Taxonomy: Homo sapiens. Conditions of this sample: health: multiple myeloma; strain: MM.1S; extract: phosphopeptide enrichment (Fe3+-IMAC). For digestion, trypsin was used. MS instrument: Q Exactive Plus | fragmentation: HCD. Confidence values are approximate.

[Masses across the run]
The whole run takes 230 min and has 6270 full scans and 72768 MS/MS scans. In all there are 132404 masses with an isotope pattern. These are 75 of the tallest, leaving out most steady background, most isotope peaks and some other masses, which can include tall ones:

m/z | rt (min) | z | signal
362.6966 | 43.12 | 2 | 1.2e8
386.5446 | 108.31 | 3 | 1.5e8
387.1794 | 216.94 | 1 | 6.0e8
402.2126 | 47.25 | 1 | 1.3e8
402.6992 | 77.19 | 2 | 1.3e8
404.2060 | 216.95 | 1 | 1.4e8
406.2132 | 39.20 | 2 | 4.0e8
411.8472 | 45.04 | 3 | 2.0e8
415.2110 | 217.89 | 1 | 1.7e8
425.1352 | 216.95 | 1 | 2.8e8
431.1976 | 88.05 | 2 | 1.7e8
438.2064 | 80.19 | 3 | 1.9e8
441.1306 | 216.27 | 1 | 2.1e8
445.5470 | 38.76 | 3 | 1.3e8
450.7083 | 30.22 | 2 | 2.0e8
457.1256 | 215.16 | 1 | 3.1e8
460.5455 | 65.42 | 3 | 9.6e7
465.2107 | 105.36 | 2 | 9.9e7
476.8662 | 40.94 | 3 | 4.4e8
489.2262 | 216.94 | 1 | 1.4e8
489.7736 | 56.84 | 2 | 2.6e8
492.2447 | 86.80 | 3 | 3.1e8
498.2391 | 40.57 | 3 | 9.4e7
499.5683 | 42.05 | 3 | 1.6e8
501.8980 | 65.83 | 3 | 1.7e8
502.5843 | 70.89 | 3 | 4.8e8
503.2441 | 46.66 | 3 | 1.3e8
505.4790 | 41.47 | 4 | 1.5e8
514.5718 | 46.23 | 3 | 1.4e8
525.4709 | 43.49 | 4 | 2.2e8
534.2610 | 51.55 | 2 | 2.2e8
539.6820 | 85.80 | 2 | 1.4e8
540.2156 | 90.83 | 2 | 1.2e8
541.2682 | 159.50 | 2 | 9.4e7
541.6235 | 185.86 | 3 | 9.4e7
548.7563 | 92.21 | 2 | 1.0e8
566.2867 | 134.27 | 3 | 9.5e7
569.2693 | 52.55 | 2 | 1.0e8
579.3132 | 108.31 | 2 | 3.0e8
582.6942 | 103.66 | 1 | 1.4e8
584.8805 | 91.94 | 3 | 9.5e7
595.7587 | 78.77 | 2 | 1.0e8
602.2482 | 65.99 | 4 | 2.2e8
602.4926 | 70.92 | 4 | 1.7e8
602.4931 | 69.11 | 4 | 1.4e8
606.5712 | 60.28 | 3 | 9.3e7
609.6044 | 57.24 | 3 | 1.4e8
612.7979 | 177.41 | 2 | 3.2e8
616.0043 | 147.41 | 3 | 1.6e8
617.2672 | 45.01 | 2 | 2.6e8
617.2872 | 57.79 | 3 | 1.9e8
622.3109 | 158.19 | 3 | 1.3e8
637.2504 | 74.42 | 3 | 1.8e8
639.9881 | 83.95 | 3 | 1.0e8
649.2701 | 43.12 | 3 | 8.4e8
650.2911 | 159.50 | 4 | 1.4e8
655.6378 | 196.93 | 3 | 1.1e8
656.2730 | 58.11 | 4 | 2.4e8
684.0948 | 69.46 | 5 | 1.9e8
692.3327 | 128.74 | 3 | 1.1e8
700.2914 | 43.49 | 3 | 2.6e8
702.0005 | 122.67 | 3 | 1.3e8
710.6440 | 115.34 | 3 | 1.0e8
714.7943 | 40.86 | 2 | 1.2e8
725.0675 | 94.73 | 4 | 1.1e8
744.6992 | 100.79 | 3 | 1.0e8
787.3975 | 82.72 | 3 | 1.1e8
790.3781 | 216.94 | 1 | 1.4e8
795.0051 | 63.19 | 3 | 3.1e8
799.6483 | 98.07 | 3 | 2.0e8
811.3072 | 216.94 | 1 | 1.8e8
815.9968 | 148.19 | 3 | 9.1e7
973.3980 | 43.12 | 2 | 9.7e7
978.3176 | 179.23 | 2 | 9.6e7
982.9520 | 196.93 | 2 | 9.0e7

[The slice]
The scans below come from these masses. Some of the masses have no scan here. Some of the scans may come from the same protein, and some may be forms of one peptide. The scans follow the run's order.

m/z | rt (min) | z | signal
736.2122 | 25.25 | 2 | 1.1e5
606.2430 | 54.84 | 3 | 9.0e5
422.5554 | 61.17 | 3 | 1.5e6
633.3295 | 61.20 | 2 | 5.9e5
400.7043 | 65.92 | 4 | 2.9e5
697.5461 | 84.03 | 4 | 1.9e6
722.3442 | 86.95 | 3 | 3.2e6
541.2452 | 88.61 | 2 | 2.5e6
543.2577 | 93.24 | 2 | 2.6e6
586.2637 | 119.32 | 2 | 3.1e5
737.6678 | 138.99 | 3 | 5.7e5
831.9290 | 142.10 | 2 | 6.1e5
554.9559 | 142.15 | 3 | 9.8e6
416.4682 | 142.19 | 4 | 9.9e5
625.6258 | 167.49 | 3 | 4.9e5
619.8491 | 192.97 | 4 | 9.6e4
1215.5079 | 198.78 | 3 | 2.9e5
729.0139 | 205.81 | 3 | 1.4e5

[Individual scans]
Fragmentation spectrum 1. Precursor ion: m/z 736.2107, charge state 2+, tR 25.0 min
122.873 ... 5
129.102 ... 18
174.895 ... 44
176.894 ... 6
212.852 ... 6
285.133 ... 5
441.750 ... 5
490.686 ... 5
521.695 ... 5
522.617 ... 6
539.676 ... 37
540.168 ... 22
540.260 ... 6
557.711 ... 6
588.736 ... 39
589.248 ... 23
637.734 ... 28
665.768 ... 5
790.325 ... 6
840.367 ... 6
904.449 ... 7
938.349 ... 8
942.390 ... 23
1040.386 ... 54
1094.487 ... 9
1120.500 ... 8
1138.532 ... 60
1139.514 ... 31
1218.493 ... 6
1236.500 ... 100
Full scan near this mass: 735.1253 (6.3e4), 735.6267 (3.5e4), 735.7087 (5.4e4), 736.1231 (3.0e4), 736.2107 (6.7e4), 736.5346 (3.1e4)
Peptide: no reliable match

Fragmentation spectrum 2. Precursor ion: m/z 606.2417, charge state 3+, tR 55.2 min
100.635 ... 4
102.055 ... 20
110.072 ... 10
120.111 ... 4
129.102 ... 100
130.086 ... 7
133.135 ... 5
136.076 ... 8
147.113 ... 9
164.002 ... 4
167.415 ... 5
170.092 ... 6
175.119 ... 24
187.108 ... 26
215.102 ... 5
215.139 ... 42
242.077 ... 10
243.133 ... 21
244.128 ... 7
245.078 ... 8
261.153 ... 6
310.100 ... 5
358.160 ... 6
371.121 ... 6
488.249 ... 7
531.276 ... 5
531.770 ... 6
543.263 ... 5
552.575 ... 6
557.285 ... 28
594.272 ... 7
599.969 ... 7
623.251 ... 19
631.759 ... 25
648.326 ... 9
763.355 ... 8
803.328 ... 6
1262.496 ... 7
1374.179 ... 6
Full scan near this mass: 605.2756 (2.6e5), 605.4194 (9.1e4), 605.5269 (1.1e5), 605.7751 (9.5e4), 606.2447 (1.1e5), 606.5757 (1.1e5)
Peptide: TLPDANTDFYY(ph)EC(cam)K (very low); KDT(ph)NKDEEEC(cam)NEPK picked at isotope +1 (very low)
Marked peaks, taking the likeliest candidate: 102.055 Imm-E, 129.102 y1-H2O, 130.086 y1-NH3, 136.076 Imm-Y, 147.113 y1, 215.139 b2

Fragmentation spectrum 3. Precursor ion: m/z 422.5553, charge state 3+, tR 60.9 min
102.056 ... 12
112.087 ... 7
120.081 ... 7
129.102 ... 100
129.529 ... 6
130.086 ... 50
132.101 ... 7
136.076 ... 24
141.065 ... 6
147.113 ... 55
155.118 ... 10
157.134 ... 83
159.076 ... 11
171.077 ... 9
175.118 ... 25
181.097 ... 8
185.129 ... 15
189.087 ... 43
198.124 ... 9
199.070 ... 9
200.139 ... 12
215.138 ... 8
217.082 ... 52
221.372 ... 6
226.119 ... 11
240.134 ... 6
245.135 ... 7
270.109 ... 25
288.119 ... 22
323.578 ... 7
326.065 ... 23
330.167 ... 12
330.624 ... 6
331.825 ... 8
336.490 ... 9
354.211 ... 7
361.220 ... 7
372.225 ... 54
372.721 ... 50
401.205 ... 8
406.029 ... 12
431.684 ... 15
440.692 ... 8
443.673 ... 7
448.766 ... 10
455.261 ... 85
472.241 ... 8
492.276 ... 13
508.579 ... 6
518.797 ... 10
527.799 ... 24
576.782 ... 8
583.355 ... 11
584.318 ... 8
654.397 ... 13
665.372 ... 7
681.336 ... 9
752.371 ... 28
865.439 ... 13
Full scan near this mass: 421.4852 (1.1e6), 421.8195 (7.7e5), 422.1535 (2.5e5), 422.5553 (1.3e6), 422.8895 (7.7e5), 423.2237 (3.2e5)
Peptide: LASELAKT(ph)PQK (high)
Marked peaks: 102.056 Imm-E, 129.102 y1-H2O, 130.086 y1-NH3, 141.065 internal-AS-H2O, 147.113 y1, 157.134 a2, 159.076 internal-AS, 185.129 b2, 189.087 internal-SE-CO, 198.124 internal-PQ-CO, 199.070 internal-SE-H2O, 200.139 internal-AK, 217.082 internal-SE, 226.119 internal-PQ, 270.109 internal-ASE-H2O, 288.119 internal-ASE, 330.167 internal-SEL, 354.211 y3-H2O, 372.225 y3, 401.205 b4, 448.766 y8-H3PO4++, 455.261 y4-H3PO4, 492.276 y9-H3PO4++, 527.799 y10-H3PO4++, 576.782 y10++, 583.355 y5-H3PO4, 654.397 y6-H3PO4, 681.336 y5, 752.371 y6

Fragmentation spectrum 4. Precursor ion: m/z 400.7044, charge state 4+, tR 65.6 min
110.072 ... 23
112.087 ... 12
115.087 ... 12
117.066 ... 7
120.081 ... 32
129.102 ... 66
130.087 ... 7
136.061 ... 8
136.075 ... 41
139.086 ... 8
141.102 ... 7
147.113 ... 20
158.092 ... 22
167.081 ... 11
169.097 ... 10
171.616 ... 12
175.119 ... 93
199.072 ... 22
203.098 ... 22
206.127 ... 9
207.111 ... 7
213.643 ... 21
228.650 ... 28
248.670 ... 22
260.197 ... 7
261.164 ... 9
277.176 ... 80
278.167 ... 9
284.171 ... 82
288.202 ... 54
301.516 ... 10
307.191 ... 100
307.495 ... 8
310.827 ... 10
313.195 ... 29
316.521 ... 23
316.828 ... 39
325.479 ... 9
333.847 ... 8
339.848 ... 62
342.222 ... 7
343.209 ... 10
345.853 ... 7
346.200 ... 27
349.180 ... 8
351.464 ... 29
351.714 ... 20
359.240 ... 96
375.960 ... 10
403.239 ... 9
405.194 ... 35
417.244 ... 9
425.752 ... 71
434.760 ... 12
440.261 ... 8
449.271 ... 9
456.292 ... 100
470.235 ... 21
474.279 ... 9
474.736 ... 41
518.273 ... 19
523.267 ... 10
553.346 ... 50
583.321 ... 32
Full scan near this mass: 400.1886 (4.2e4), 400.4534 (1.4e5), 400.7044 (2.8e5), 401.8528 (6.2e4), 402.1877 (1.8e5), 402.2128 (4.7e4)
Peptide: MSPLS(ph)PGSPLPPLAR (very low); MSPLSPGS(ph)PLPPLAR (very low); MS(ph)PLSPGSPLPPLAR (very low)
Marked peaks, taking the likeliest candidate: 112.087 Imm-R-NH3, 158.092 y1-NH3, 175.119 y1, 228.650 y4++, 277.176 y5++, 359.240 y3, 417.244 y8-NH3++, 456.292 y4, 553.346 y5

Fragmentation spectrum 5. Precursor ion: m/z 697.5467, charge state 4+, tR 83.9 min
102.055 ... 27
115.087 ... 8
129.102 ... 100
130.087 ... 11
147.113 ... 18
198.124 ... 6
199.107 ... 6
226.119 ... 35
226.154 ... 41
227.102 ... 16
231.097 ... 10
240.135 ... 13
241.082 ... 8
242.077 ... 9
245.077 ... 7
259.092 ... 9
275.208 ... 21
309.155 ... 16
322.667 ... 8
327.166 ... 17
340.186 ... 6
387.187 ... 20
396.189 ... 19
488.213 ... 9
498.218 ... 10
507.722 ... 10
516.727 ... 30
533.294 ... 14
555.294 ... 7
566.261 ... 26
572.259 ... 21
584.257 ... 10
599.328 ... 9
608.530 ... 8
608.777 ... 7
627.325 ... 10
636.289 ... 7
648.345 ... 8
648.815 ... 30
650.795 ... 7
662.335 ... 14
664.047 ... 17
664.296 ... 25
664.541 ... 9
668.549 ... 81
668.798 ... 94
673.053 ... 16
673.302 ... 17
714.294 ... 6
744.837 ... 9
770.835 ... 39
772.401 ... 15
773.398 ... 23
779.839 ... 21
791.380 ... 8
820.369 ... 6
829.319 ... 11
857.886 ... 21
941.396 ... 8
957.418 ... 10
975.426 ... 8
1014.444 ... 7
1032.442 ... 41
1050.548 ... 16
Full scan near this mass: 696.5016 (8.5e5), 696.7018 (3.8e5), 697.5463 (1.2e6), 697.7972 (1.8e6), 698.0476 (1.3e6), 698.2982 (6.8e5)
Peptide: EEKESEDKPEIEDVGS(ph)DEEEEKK (high)
Marked peaks: 102.055 a1, 129.102 y1-H2O, 130.087 y1-NH3, 147.113 y1, 199.107 internal-PE-CO, 226.154 internal-KP, 227.102 internal-PE, 231.097 a2, 241.082 b2-H2O, 245.077 internal-ED, 259.092 b2, 275.208 y2, 322.667 y5-H2O++, 340.186 internal-PEI, 387.187 b3, 396.189 y6++, 488.213 b8++, 498.218 b4-H2O, 516.727 y9-H3PO4++, 533.294 y4, 566.261 y10-H3PO4++, 572.259 b15+++, 584.257 internal-PEIED, 662.335 y5, 673.053 prec-H3PO4++++, 673.302 prec-H3PO4++++ iso1, 714.294 b6-H2O, 744.837 y13-H3PO4++, 770.835 b13-H2O++, 779.839 b13++, 791.380 y6, 820.369 b14-H2O++, 829.319 b7-H2O, 857.886 b15++, 957.418 b8-H2O, 975.426 b8, 1032.442 y9-H3PO4

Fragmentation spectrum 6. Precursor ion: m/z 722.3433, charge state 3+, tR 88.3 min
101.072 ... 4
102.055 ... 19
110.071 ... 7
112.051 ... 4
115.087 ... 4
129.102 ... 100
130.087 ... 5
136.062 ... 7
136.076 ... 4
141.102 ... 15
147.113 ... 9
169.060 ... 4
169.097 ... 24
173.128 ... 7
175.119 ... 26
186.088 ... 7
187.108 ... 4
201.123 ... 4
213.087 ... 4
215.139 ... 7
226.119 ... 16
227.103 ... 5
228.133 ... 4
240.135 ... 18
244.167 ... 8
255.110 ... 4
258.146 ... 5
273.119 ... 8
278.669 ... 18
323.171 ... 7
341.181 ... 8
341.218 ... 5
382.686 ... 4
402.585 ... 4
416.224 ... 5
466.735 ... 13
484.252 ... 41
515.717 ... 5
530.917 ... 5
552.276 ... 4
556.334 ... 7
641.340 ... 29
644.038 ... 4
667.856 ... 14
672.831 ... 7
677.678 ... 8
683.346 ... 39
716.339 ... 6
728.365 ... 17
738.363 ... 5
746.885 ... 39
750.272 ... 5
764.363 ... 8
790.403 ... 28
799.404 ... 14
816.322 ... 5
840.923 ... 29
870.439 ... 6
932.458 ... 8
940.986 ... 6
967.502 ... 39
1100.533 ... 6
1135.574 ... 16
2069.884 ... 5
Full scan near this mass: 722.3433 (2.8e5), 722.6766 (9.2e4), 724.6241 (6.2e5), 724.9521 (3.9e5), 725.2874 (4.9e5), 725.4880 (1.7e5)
Peptide: T(ph)PADRGPSPAPAPAASPQPGSR (low); TPADRGPS(ph)PAPAPAASPQPGSR (low)
Marked peaks, taking the likeliest candidate: 101.072 Imm-Q, 175.119 y1, 240.135 internal-APA, 323.171 internal-PQP, 382.686 b8-H3PO4++, 416.224 y4, 466.735 b10-H3PO4++, 484.252 y10++, 515.717 b10++, 552.276 internal-PAASPQ, 641.340 y6, 716.339 prec-H2O+++, 728.365 y7, 764.363 b8-H3PO4, 799.404 y8, 870.439 y9, 932.458 b10-H3PO4, 967.502 y10, 1100.533 b12-H3PO4, 1135.574 y12

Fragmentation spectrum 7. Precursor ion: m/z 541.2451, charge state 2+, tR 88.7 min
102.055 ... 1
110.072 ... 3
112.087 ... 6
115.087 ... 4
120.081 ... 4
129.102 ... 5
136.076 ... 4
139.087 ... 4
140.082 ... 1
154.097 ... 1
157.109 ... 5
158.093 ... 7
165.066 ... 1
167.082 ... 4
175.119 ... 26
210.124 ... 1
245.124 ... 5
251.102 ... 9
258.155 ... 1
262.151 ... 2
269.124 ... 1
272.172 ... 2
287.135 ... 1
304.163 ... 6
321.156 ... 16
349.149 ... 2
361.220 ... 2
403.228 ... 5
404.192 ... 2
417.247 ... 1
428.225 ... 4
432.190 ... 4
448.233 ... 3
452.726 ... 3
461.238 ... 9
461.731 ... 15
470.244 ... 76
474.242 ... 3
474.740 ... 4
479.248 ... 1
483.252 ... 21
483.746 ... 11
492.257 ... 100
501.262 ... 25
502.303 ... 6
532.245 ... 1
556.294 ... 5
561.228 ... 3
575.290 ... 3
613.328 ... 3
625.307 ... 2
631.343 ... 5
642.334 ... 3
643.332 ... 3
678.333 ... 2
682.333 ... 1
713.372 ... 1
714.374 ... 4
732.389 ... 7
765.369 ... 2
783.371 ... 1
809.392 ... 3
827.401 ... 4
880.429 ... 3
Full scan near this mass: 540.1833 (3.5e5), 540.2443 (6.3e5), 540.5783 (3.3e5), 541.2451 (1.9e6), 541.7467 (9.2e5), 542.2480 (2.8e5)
Peptide: RTTS(ph)FFSR (medium); RTT(ph)SFFSR (very low)
Marked peaks, taking the likeliest candidate: 112.087 Imm-R-NH3, 120.081 Imm-F, 157.109 y1-H2O, 158.093 y1-NH3, 175.119 y1, 245.124 y2-NH3, 258.155 b2, 262.151 y2, 428.225 b4-H3PO4, 492.257 prec-H3PO4++, 532.245 prec-H2O++, 556.294 y4, 575.290 b5-H3PO4, 625.307 y5-H3PO4, 809.392 b7-H3PO4, 827.401 y7-H3PO4

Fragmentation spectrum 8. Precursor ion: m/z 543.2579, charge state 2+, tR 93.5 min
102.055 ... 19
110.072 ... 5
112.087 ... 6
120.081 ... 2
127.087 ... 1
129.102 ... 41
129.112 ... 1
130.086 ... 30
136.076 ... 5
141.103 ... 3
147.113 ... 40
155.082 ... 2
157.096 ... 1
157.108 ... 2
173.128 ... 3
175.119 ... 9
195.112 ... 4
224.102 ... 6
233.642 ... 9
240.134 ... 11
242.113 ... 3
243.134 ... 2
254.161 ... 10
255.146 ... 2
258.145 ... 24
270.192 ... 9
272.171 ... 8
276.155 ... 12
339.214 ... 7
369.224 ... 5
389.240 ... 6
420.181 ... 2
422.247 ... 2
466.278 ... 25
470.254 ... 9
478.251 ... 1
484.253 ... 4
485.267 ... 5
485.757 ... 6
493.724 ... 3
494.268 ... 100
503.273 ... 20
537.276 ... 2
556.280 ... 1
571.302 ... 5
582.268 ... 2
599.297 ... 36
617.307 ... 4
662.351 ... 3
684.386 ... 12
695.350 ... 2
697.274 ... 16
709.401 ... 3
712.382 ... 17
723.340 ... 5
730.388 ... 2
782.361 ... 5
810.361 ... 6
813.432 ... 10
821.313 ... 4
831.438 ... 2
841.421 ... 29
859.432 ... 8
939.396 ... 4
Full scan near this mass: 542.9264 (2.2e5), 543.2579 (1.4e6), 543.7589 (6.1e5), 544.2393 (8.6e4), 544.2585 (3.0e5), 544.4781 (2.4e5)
Peptide: RLS(ph)MEIEK (high)
Marked peaks: 102.055 Imm-E, 112.087 Imm-R-NH3, 129.102 y1-H2O, 129.112 a1, 130.086 y1-NH3, 147.113 y1, 243.134 internal-EI, 258.145 y2-H2O, 270.192 b2, 276.155 y2, 339.214 b3-H3PO4, 389.240 y3, 470.254 b4-H3PO4, 494.268 prec-H3PO4++, 599.297 b5-H3PO4, 697.274 b5, 712.382 b6-H3PO4, 782.361 a6, 810.361 b6, 841.421 b7-H3PO4, 939.396 b7

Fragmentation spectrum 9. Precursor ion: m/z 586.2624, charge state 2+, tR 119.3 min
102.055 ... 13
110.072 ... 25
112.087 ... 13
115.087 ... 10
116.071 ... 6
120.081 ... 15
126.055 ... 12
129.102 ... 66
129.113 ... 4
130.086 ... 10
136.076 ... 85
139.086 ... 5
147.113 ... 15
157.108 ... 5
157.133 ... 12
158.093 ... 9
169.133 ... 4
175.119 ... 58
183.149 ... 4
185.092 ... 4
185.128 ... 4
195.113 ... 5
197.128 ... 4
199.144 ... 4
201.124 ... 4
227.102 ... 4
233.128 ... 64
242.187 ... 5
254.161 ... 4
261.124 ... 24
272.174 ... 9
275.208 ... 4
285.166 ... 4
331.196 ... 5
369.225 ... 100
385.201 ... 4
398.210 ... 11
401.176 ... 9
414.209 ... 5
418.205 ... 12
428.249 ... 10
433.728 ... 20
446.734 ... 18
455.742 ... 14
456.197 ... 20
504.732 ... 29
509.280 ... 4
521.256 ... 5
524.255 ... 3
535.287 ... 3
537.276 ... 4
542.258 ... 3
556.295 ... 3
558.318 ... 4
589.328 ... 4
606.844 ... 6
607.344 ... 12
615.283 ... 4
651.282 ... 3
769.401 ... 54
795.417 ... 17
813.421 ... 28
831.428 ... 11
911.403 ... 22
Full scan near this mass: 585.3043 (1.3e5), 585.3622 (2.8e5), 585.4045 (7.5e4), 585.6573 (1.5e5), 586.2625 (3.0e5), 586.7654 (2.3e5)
Peptide: YPPYTT(ph)PPR (low); YPPYT(ph)TPPR (low)
Marked peaks, taking the likeliest candidate: 112.087 Imm-R-NH3, 129.113 Imm-R, 136.076 Imm-Y, 157.108 y1-H2O, 158.093 y1-NH3, 175.119 y1, 195.113 internal-PP, 233.128 a2, 254.161 y2-H2O, 261.124 b2, 272.174 y2, 369.225 y3, 455.742 y8-H3PO4++, 504.732 y8++, 537.276 prec-H3PO4++, 651.282 y5, 813.421 y7-H3PO4, 911.403 y7

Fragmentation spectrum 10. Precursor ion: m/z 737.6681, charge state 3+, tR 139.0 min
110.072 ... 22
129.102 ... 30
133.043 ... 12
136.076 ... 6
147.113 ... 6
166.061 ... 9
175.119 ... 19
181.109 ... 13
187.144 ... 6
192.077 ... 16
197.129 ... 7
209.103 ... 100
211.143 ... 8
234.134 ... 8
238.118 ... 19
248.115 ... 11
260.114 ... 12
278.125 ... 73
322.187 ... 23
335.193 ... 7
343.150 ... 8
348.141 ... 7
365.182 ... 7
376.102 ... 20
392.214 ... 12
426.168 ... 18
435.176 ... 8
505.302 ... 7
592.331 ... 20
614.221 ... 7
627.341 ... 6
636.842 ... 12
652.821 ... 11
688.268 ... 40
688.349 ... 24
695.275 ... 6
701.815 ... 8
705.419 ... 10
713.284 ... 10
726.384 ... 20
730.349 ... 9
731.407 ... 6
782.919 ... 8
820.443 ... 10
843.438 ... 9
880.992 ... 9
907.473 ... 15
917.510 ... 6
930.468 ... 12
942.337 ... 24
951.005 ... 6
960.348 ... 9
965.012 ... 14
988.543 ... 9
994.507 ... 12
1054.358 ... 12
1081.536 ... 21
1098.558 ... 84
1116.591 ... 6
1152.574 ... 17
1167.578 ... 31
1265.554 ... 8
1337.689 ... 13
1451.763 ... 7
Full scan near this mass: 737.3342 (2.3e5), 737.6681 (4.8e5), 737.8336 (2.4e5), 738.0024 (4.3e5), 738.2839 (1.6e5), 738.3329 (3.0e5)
Peptide: KGS(ph)SSSVC(cam)SVASSSDISLGSTK (very low); KGSS(ph)SSVC(cam)SVASSSDISLGSTK (very low); KGSSS(ph)SVC(cam)SVASSSDISLGSTK (very low)
Marked peaks, taking the likeliest candidate: 129.102 y1-H2O, 133.043 Imm-C(cam), 147.113 y1, 335.193 y3, 348.141 b7-H2O++, 392.214 y4, 505.302 y5, 592.331 y6, 614.221 b6, 695.275 b7-H2O, 705.419 y7, 713.284 b7, 820.443 y8, 907.473 y9, 942.337 b9-H2O, 960.348 b9, 994.507 y10, 1081.536 y11, 1152.574 y12

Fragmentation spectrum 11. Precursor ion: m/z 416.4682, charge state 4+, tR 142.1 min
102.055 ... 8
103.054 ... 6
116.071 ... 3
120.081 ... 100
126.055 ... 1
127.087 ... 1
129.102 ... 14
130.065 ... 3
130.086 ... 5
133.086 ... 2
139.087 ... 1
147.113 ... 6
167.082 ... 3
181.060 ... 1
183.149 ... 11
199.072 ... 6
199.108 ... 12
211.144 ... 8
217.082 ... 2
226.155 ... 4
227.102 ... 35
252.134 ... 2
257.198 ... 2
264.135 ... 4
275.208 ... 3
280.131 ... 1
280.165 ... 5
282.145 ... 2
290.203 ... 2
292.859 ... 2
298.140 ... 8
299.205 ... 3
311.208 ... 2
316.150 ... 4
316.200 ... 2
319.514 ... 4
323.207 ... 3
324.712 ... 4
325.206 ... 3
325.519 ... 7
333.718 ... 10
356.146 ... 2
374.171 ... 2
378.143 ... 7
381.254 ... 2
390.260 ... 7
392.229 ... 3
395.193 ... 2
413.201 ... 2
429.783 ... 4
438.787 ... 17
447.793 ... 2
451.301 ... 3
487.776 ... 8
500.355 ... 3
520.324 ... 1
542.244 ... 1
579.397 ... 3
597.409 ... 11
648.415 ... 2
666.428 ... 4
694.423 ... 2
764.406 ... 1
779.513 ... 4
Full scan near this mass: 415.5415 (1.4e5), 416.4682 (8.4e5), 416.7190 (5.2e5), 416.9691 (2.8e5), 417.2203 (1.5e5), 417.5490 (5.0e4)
Peptide: ESVPEFPLS(ph)PPKKK (high)
Marked peaks: 102.055 a1, 120.081 Imm-F, 129.102 y1-H2O, 130.086 y1-NH3, 147.113 y1, 183.149 internal-PL-CO, 199.072 b2-H2O, 199.108 internal-PE-CO, 211.144 internal-PL, 217.082 b2, 226.155 internal-PK, 227.102 internal-PE, 257.198 y2-H2O, 275.208 y2, 298.140 b3-H2O, 299.205 y5++, 316.150 b3, 323.207 internal-PPK, 325.519 y8+++, 333.718 y6-H3PO4++, 374.171 internal-PEF, 378.143 internal-PLS(ph), 390.260 y7-H3PO4++, 395.193 b4-H2O, 413.201 b4, 438.787 y8-H3PO4++, 451.301 internal-PPKK, 487.776 y8++, 500.355 y4, 542.244 b5, 597.409 y5, 666.428 y6-H3PO4, 764.406 y6, 779.513 y7-H3PO4

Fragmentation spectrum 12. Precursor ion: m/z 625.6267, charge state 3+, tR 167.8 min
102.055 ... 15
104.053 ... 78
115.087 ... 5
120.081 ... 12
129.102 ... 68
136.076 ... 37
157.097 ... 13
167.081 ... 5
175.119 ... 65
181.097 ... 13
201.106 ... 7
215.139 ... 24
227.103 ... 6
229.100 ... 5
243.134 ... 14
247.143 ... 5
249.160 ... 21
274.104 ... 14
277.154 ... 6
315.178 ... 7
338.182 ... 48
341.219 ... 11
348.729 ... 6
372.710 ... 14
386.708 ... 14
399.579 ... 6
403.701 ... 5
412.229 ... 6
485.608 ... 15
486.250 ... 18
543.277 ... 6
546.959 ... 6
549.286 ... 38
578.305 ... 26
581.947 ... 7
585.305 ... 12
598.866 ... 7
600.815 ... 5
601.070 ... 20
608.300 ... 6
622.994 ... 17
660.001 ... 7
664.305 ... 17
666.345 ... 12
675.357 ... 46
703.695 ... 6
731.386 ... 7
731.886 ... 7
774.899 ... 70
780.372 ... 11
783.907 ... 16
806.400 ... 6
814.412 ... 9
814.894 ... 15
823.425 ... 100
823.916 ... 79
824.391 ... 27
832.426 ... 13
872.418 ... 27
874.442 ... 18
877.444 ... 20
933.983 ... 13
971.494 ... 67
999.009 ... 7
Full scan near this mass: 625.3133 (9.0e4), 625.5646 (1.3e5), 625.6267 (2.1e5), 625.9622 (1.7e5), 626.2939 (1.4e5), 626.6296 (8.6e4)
Peptide: MPSARPPS(ph)PPLSSWER (high)
Marked peaks: 102.055 Imm-E, 104.053 Imm-M, 175.119 y1, 201.106 a2, 229.100 b2, 315.178 internal-SAR, 403.701 b8-H3PO4++, 412.229 internal-PSAR, 486.250 y8++, 581.947 y15+++, 600.815 b12-H3PO4++, 664.305 y5, 731.386 y13-H3PO4++, 731.886 y13-H3PO4++ iso1, 774.899 y14-H3PO4++, 780.372 y13++, 806.400 b8-H3PO4, 823.425 y15-H3PO4++, 872.418 y15++, 874.442 y7, 971.494 y8

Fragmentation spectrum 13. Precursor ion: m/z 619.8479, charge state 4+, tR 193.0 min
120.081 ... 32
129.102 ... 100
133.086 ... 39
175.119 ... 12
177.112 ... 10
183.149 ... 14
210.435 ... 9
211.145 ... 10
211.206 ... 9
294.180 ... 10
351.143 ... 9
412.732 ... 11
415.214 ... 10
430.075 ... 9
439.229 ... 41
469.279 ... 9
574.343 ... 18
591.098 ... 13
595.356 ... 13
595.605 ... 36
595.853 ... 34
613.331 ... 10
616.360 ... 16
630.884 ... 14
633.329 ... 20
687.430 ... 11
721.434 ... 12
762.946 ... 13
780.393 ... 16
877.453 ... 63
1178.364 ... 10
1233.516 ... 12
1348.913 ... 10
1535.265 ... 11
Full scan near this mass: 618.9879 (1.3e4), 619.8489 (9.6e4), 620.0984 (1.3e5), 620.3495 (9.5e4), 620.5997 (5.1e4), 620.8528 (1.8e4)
Peptide: REVEVKLT(ph)PLILKPFGNSISR (high)
Marked peaks: 120.081 Imm-F, 175.119 y1, 183.149 internal-PL-CO, 211.145 internal-PL, 439.229 y8++, 469.279 b8-H3PO4++, 574.343 b10-H3PO4++, 595.356 prec-H3PO4++++, 613.331 b5, 616.360 y11++, 630.884 b11-H3PO4++, 633.329 y6, 687.430 b12-H3PO4++, 721.434 y13++, 762.946 y14-H3PO4++, 780.393 y7, 877.453 y8

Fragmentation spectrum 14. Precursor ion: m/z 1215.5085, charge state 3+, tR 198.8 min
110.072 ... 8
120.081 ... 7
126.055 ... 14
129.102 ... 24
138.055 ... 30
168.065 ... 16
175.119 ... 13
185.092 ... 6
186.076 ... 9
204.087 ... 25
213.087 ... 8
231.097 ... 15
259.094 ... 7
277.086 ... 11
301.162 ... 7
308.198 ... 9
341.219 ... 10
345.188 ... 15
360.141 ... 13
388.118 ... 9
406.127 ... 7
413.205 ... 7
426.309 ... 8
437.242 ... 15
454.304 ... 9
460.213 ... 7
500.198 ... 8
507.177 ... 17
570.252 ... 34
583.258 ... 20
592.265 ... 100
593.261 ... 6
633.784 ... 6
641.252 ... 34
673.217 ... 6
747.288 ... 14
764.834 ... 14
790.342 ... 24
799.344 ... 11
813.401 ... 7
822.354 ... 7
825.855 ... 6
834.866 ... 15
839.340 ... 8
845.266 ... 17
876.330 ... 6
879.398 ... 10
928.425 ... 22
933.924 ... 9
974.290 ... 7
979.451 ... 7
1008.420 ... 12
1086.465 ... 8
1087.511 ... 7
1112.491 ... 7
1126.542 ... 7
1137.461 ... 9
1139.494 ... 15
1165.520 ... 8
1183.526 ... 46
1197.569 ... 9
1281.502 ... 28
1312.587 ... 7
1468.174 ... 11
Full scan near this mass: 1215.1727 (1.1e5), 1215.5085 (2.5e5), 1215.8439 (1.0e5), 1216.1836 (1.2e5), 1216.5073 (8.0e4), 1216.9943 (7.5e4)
Peptide: LGLGIDEDDPTADDTSAAVTEEM(ox)PPLEGDDDTS(ph)R picked at isotope +1 (low); LGLGIDEDDPTADDTSAAVTEEM(ox)PPLEGDDDT(ph)SR picked at isotope +1 (very low)
Marked peaks, taking the likeliest candidate: 175.119 y1, 185.092 internal-DP-CO, 213.087 internal-DP, 231.097 internal-TE, 259.094 internal-EE, 277.086 internal-EM(ox), 308.198 internal-PPL, 341.219 b4, 345.188 y3-H3PO4, 360.141 internal-TEE, 388.118 internal-EEM(ox)-H2O, 406.127 internal-EEM(ox), 426.309 a5, 437.242 internal-PPLE, 454.304 b5, 460.213 y4-H3PO4, 500.198 internal-PTADD, 507.177 internal-TEEM(ox), 592.265 y11-H3PO4++, 641.252 y11++, 673.217 y5, 747.288 y7-H3PO4, 813.401 b8, 845.266 y7, 876.330 y8-H3PO4, 928.425 b9, 1086.465 y10-H3PO4, 1126.542 b11, 1183.526 y11-H3PO4, 1197.569 b12, 1281.502 y11, 1312.587 b13

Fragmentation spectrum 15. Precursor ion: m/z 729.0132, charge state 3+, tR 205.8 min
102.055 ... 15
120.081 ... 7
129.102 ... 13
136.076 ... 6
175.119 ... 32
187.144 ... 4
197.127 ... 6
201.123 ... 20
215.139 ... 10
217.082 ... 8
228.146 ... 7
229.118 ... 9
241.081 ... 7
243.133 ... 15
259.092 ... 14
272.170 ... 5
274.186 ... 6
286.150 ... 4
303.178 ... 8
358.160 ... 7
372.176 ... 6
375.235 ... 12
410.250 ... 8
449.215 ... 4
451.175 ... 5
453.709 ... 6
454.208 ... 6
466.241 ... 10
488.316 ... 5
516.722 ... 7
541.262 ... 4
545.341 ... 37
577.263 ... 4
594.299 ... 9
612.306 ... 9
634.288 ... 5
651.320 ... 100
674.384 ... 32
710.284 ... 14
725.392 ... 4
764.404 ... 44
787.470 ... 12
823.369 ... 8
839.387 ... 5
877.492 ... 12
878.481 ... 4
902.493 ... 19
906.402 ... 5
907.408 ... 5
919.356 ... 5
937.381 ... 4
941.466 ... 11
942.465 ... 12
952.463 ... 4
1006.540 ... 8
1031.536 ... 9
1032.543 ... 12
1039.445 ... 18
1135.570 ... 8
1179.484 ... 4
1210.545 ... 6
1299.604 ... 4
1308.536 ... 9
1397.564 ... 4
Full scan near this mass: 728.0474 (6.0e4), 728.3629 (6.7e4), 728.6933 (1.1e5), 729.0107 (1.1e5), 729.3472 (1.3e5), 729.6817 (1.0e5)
Peptide: (ac)-AKS(ph)PENSTLEEILGQYQR (medium); (ac)-AKSPENS(ph)TLEEILGQYQR (very low); (ac)-AKSPENST(ph)LEEILGQYQR (very low)
Marked peaks, taking the likeliest candidate: 102.055 Imm-E, 136.076 Imm-Y, 175.119 y1, 187.144 internal-TL-CO, 197.127 internal-TL-H2O, 215.139 internal-TL, 241.081 internal-EE-H2O, 243.133 internal-LE, 259.092 internal-EE, 286.150 y2-NH3, 303.178 y2, 372.176 internal-LEE, 449.215 y3-NH3, 466.241 y3, 516.722 b9-H2O++, 541.262 b10-H3PO4++, 594.299 y4, 634.288 y5-NH3, 651.320 y5, 764.404 y6, 839.387 b8-H3PO4, 877.492 y7, 919.356 b8-H2O, 1006.540 y8, 1135.570 y9, 1179.484 b10, 1308.536 b11

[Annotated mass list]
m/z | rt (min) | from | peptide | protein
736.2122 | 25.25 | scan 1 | not assigned | -
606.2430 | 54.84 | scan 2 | TLPDANTDFYY(ph)EC(cam)K (only a guess) | -
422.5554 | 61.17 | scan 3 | LASELAKT(ph)PQK | ORC2
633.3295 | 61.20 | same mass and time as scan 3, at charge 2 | LASELAKT(ph)PQK | ORC2
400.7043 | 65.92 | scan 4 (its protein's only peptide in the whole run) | MSPLS(ph)PGSPLPPLAR (site uncertain) | EPS8L1 (rests on one peptide)
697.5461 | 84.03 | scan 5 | EEKESEDKPEIEDVGS(ph)DEEEEKK | HSP90AA1
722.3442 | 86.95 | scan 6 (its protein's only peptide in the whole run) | T(ph)PADRGPSPAPAPAASPQPGSR (site uncertain) | ZFPM1 (rests on one peptide)
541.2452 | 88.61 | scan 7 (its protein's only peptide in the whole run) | RTTS(ph)FFSR (site uncertain) | FRMD8 (rests on one peptide)
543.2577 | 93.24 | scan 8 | RLS(ph)MEIEK | NF2
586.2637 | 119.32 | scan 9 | YPPYTT(ph)PPR (site uncertain) | KIF1C
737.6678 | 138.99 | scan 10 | KGS(ph)SSSVC(cam)SVASSSDISLGSTK (site uncertain) | HECTD1
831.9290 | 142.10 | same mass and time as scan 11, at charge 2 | ESVPEFPLS(ph)PPKKK | STMN1
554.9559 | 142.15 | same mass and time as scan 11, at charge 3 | ESVPEFPLS(ph)PPKKK | STMN1
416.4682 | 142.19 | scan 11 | ESVPEFPLS(ph)PPKKK | STMN1
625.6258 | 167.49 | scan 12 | MPSARPPS(ph)PPLSSWER | KIF1C
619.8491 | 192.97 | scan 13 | REVEVKLT(ph)PLILKPFGNSISR | LBR
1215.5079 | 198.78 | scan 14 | LGLGIDEDDPTADDTSAAVTEEM(ox)PPLEGDDDTS(ph)R picked at isotope +1 (site uncertain) | HSP90AA1
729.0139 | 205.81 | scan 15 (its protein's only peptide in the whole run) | (ac)-AKS(ph)PENSTLEEILGQYQR (site uncertain) | SDCCAG8 (rests on one peptide)

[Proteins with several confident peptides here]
- Scans 5 and 14: 2 peptides of Heat shock protein HSP 90-alpha (HSP90AA1, P07900). These scans cover residues 248-270 and 694-727 of its 732 residues.
- Scans 9 and 12: 2 peptides of Kinesin-like protein KIF1C (KIF1C, O43896). These scans cover residues 908-923 and 1078-1086 of its 1103 residues.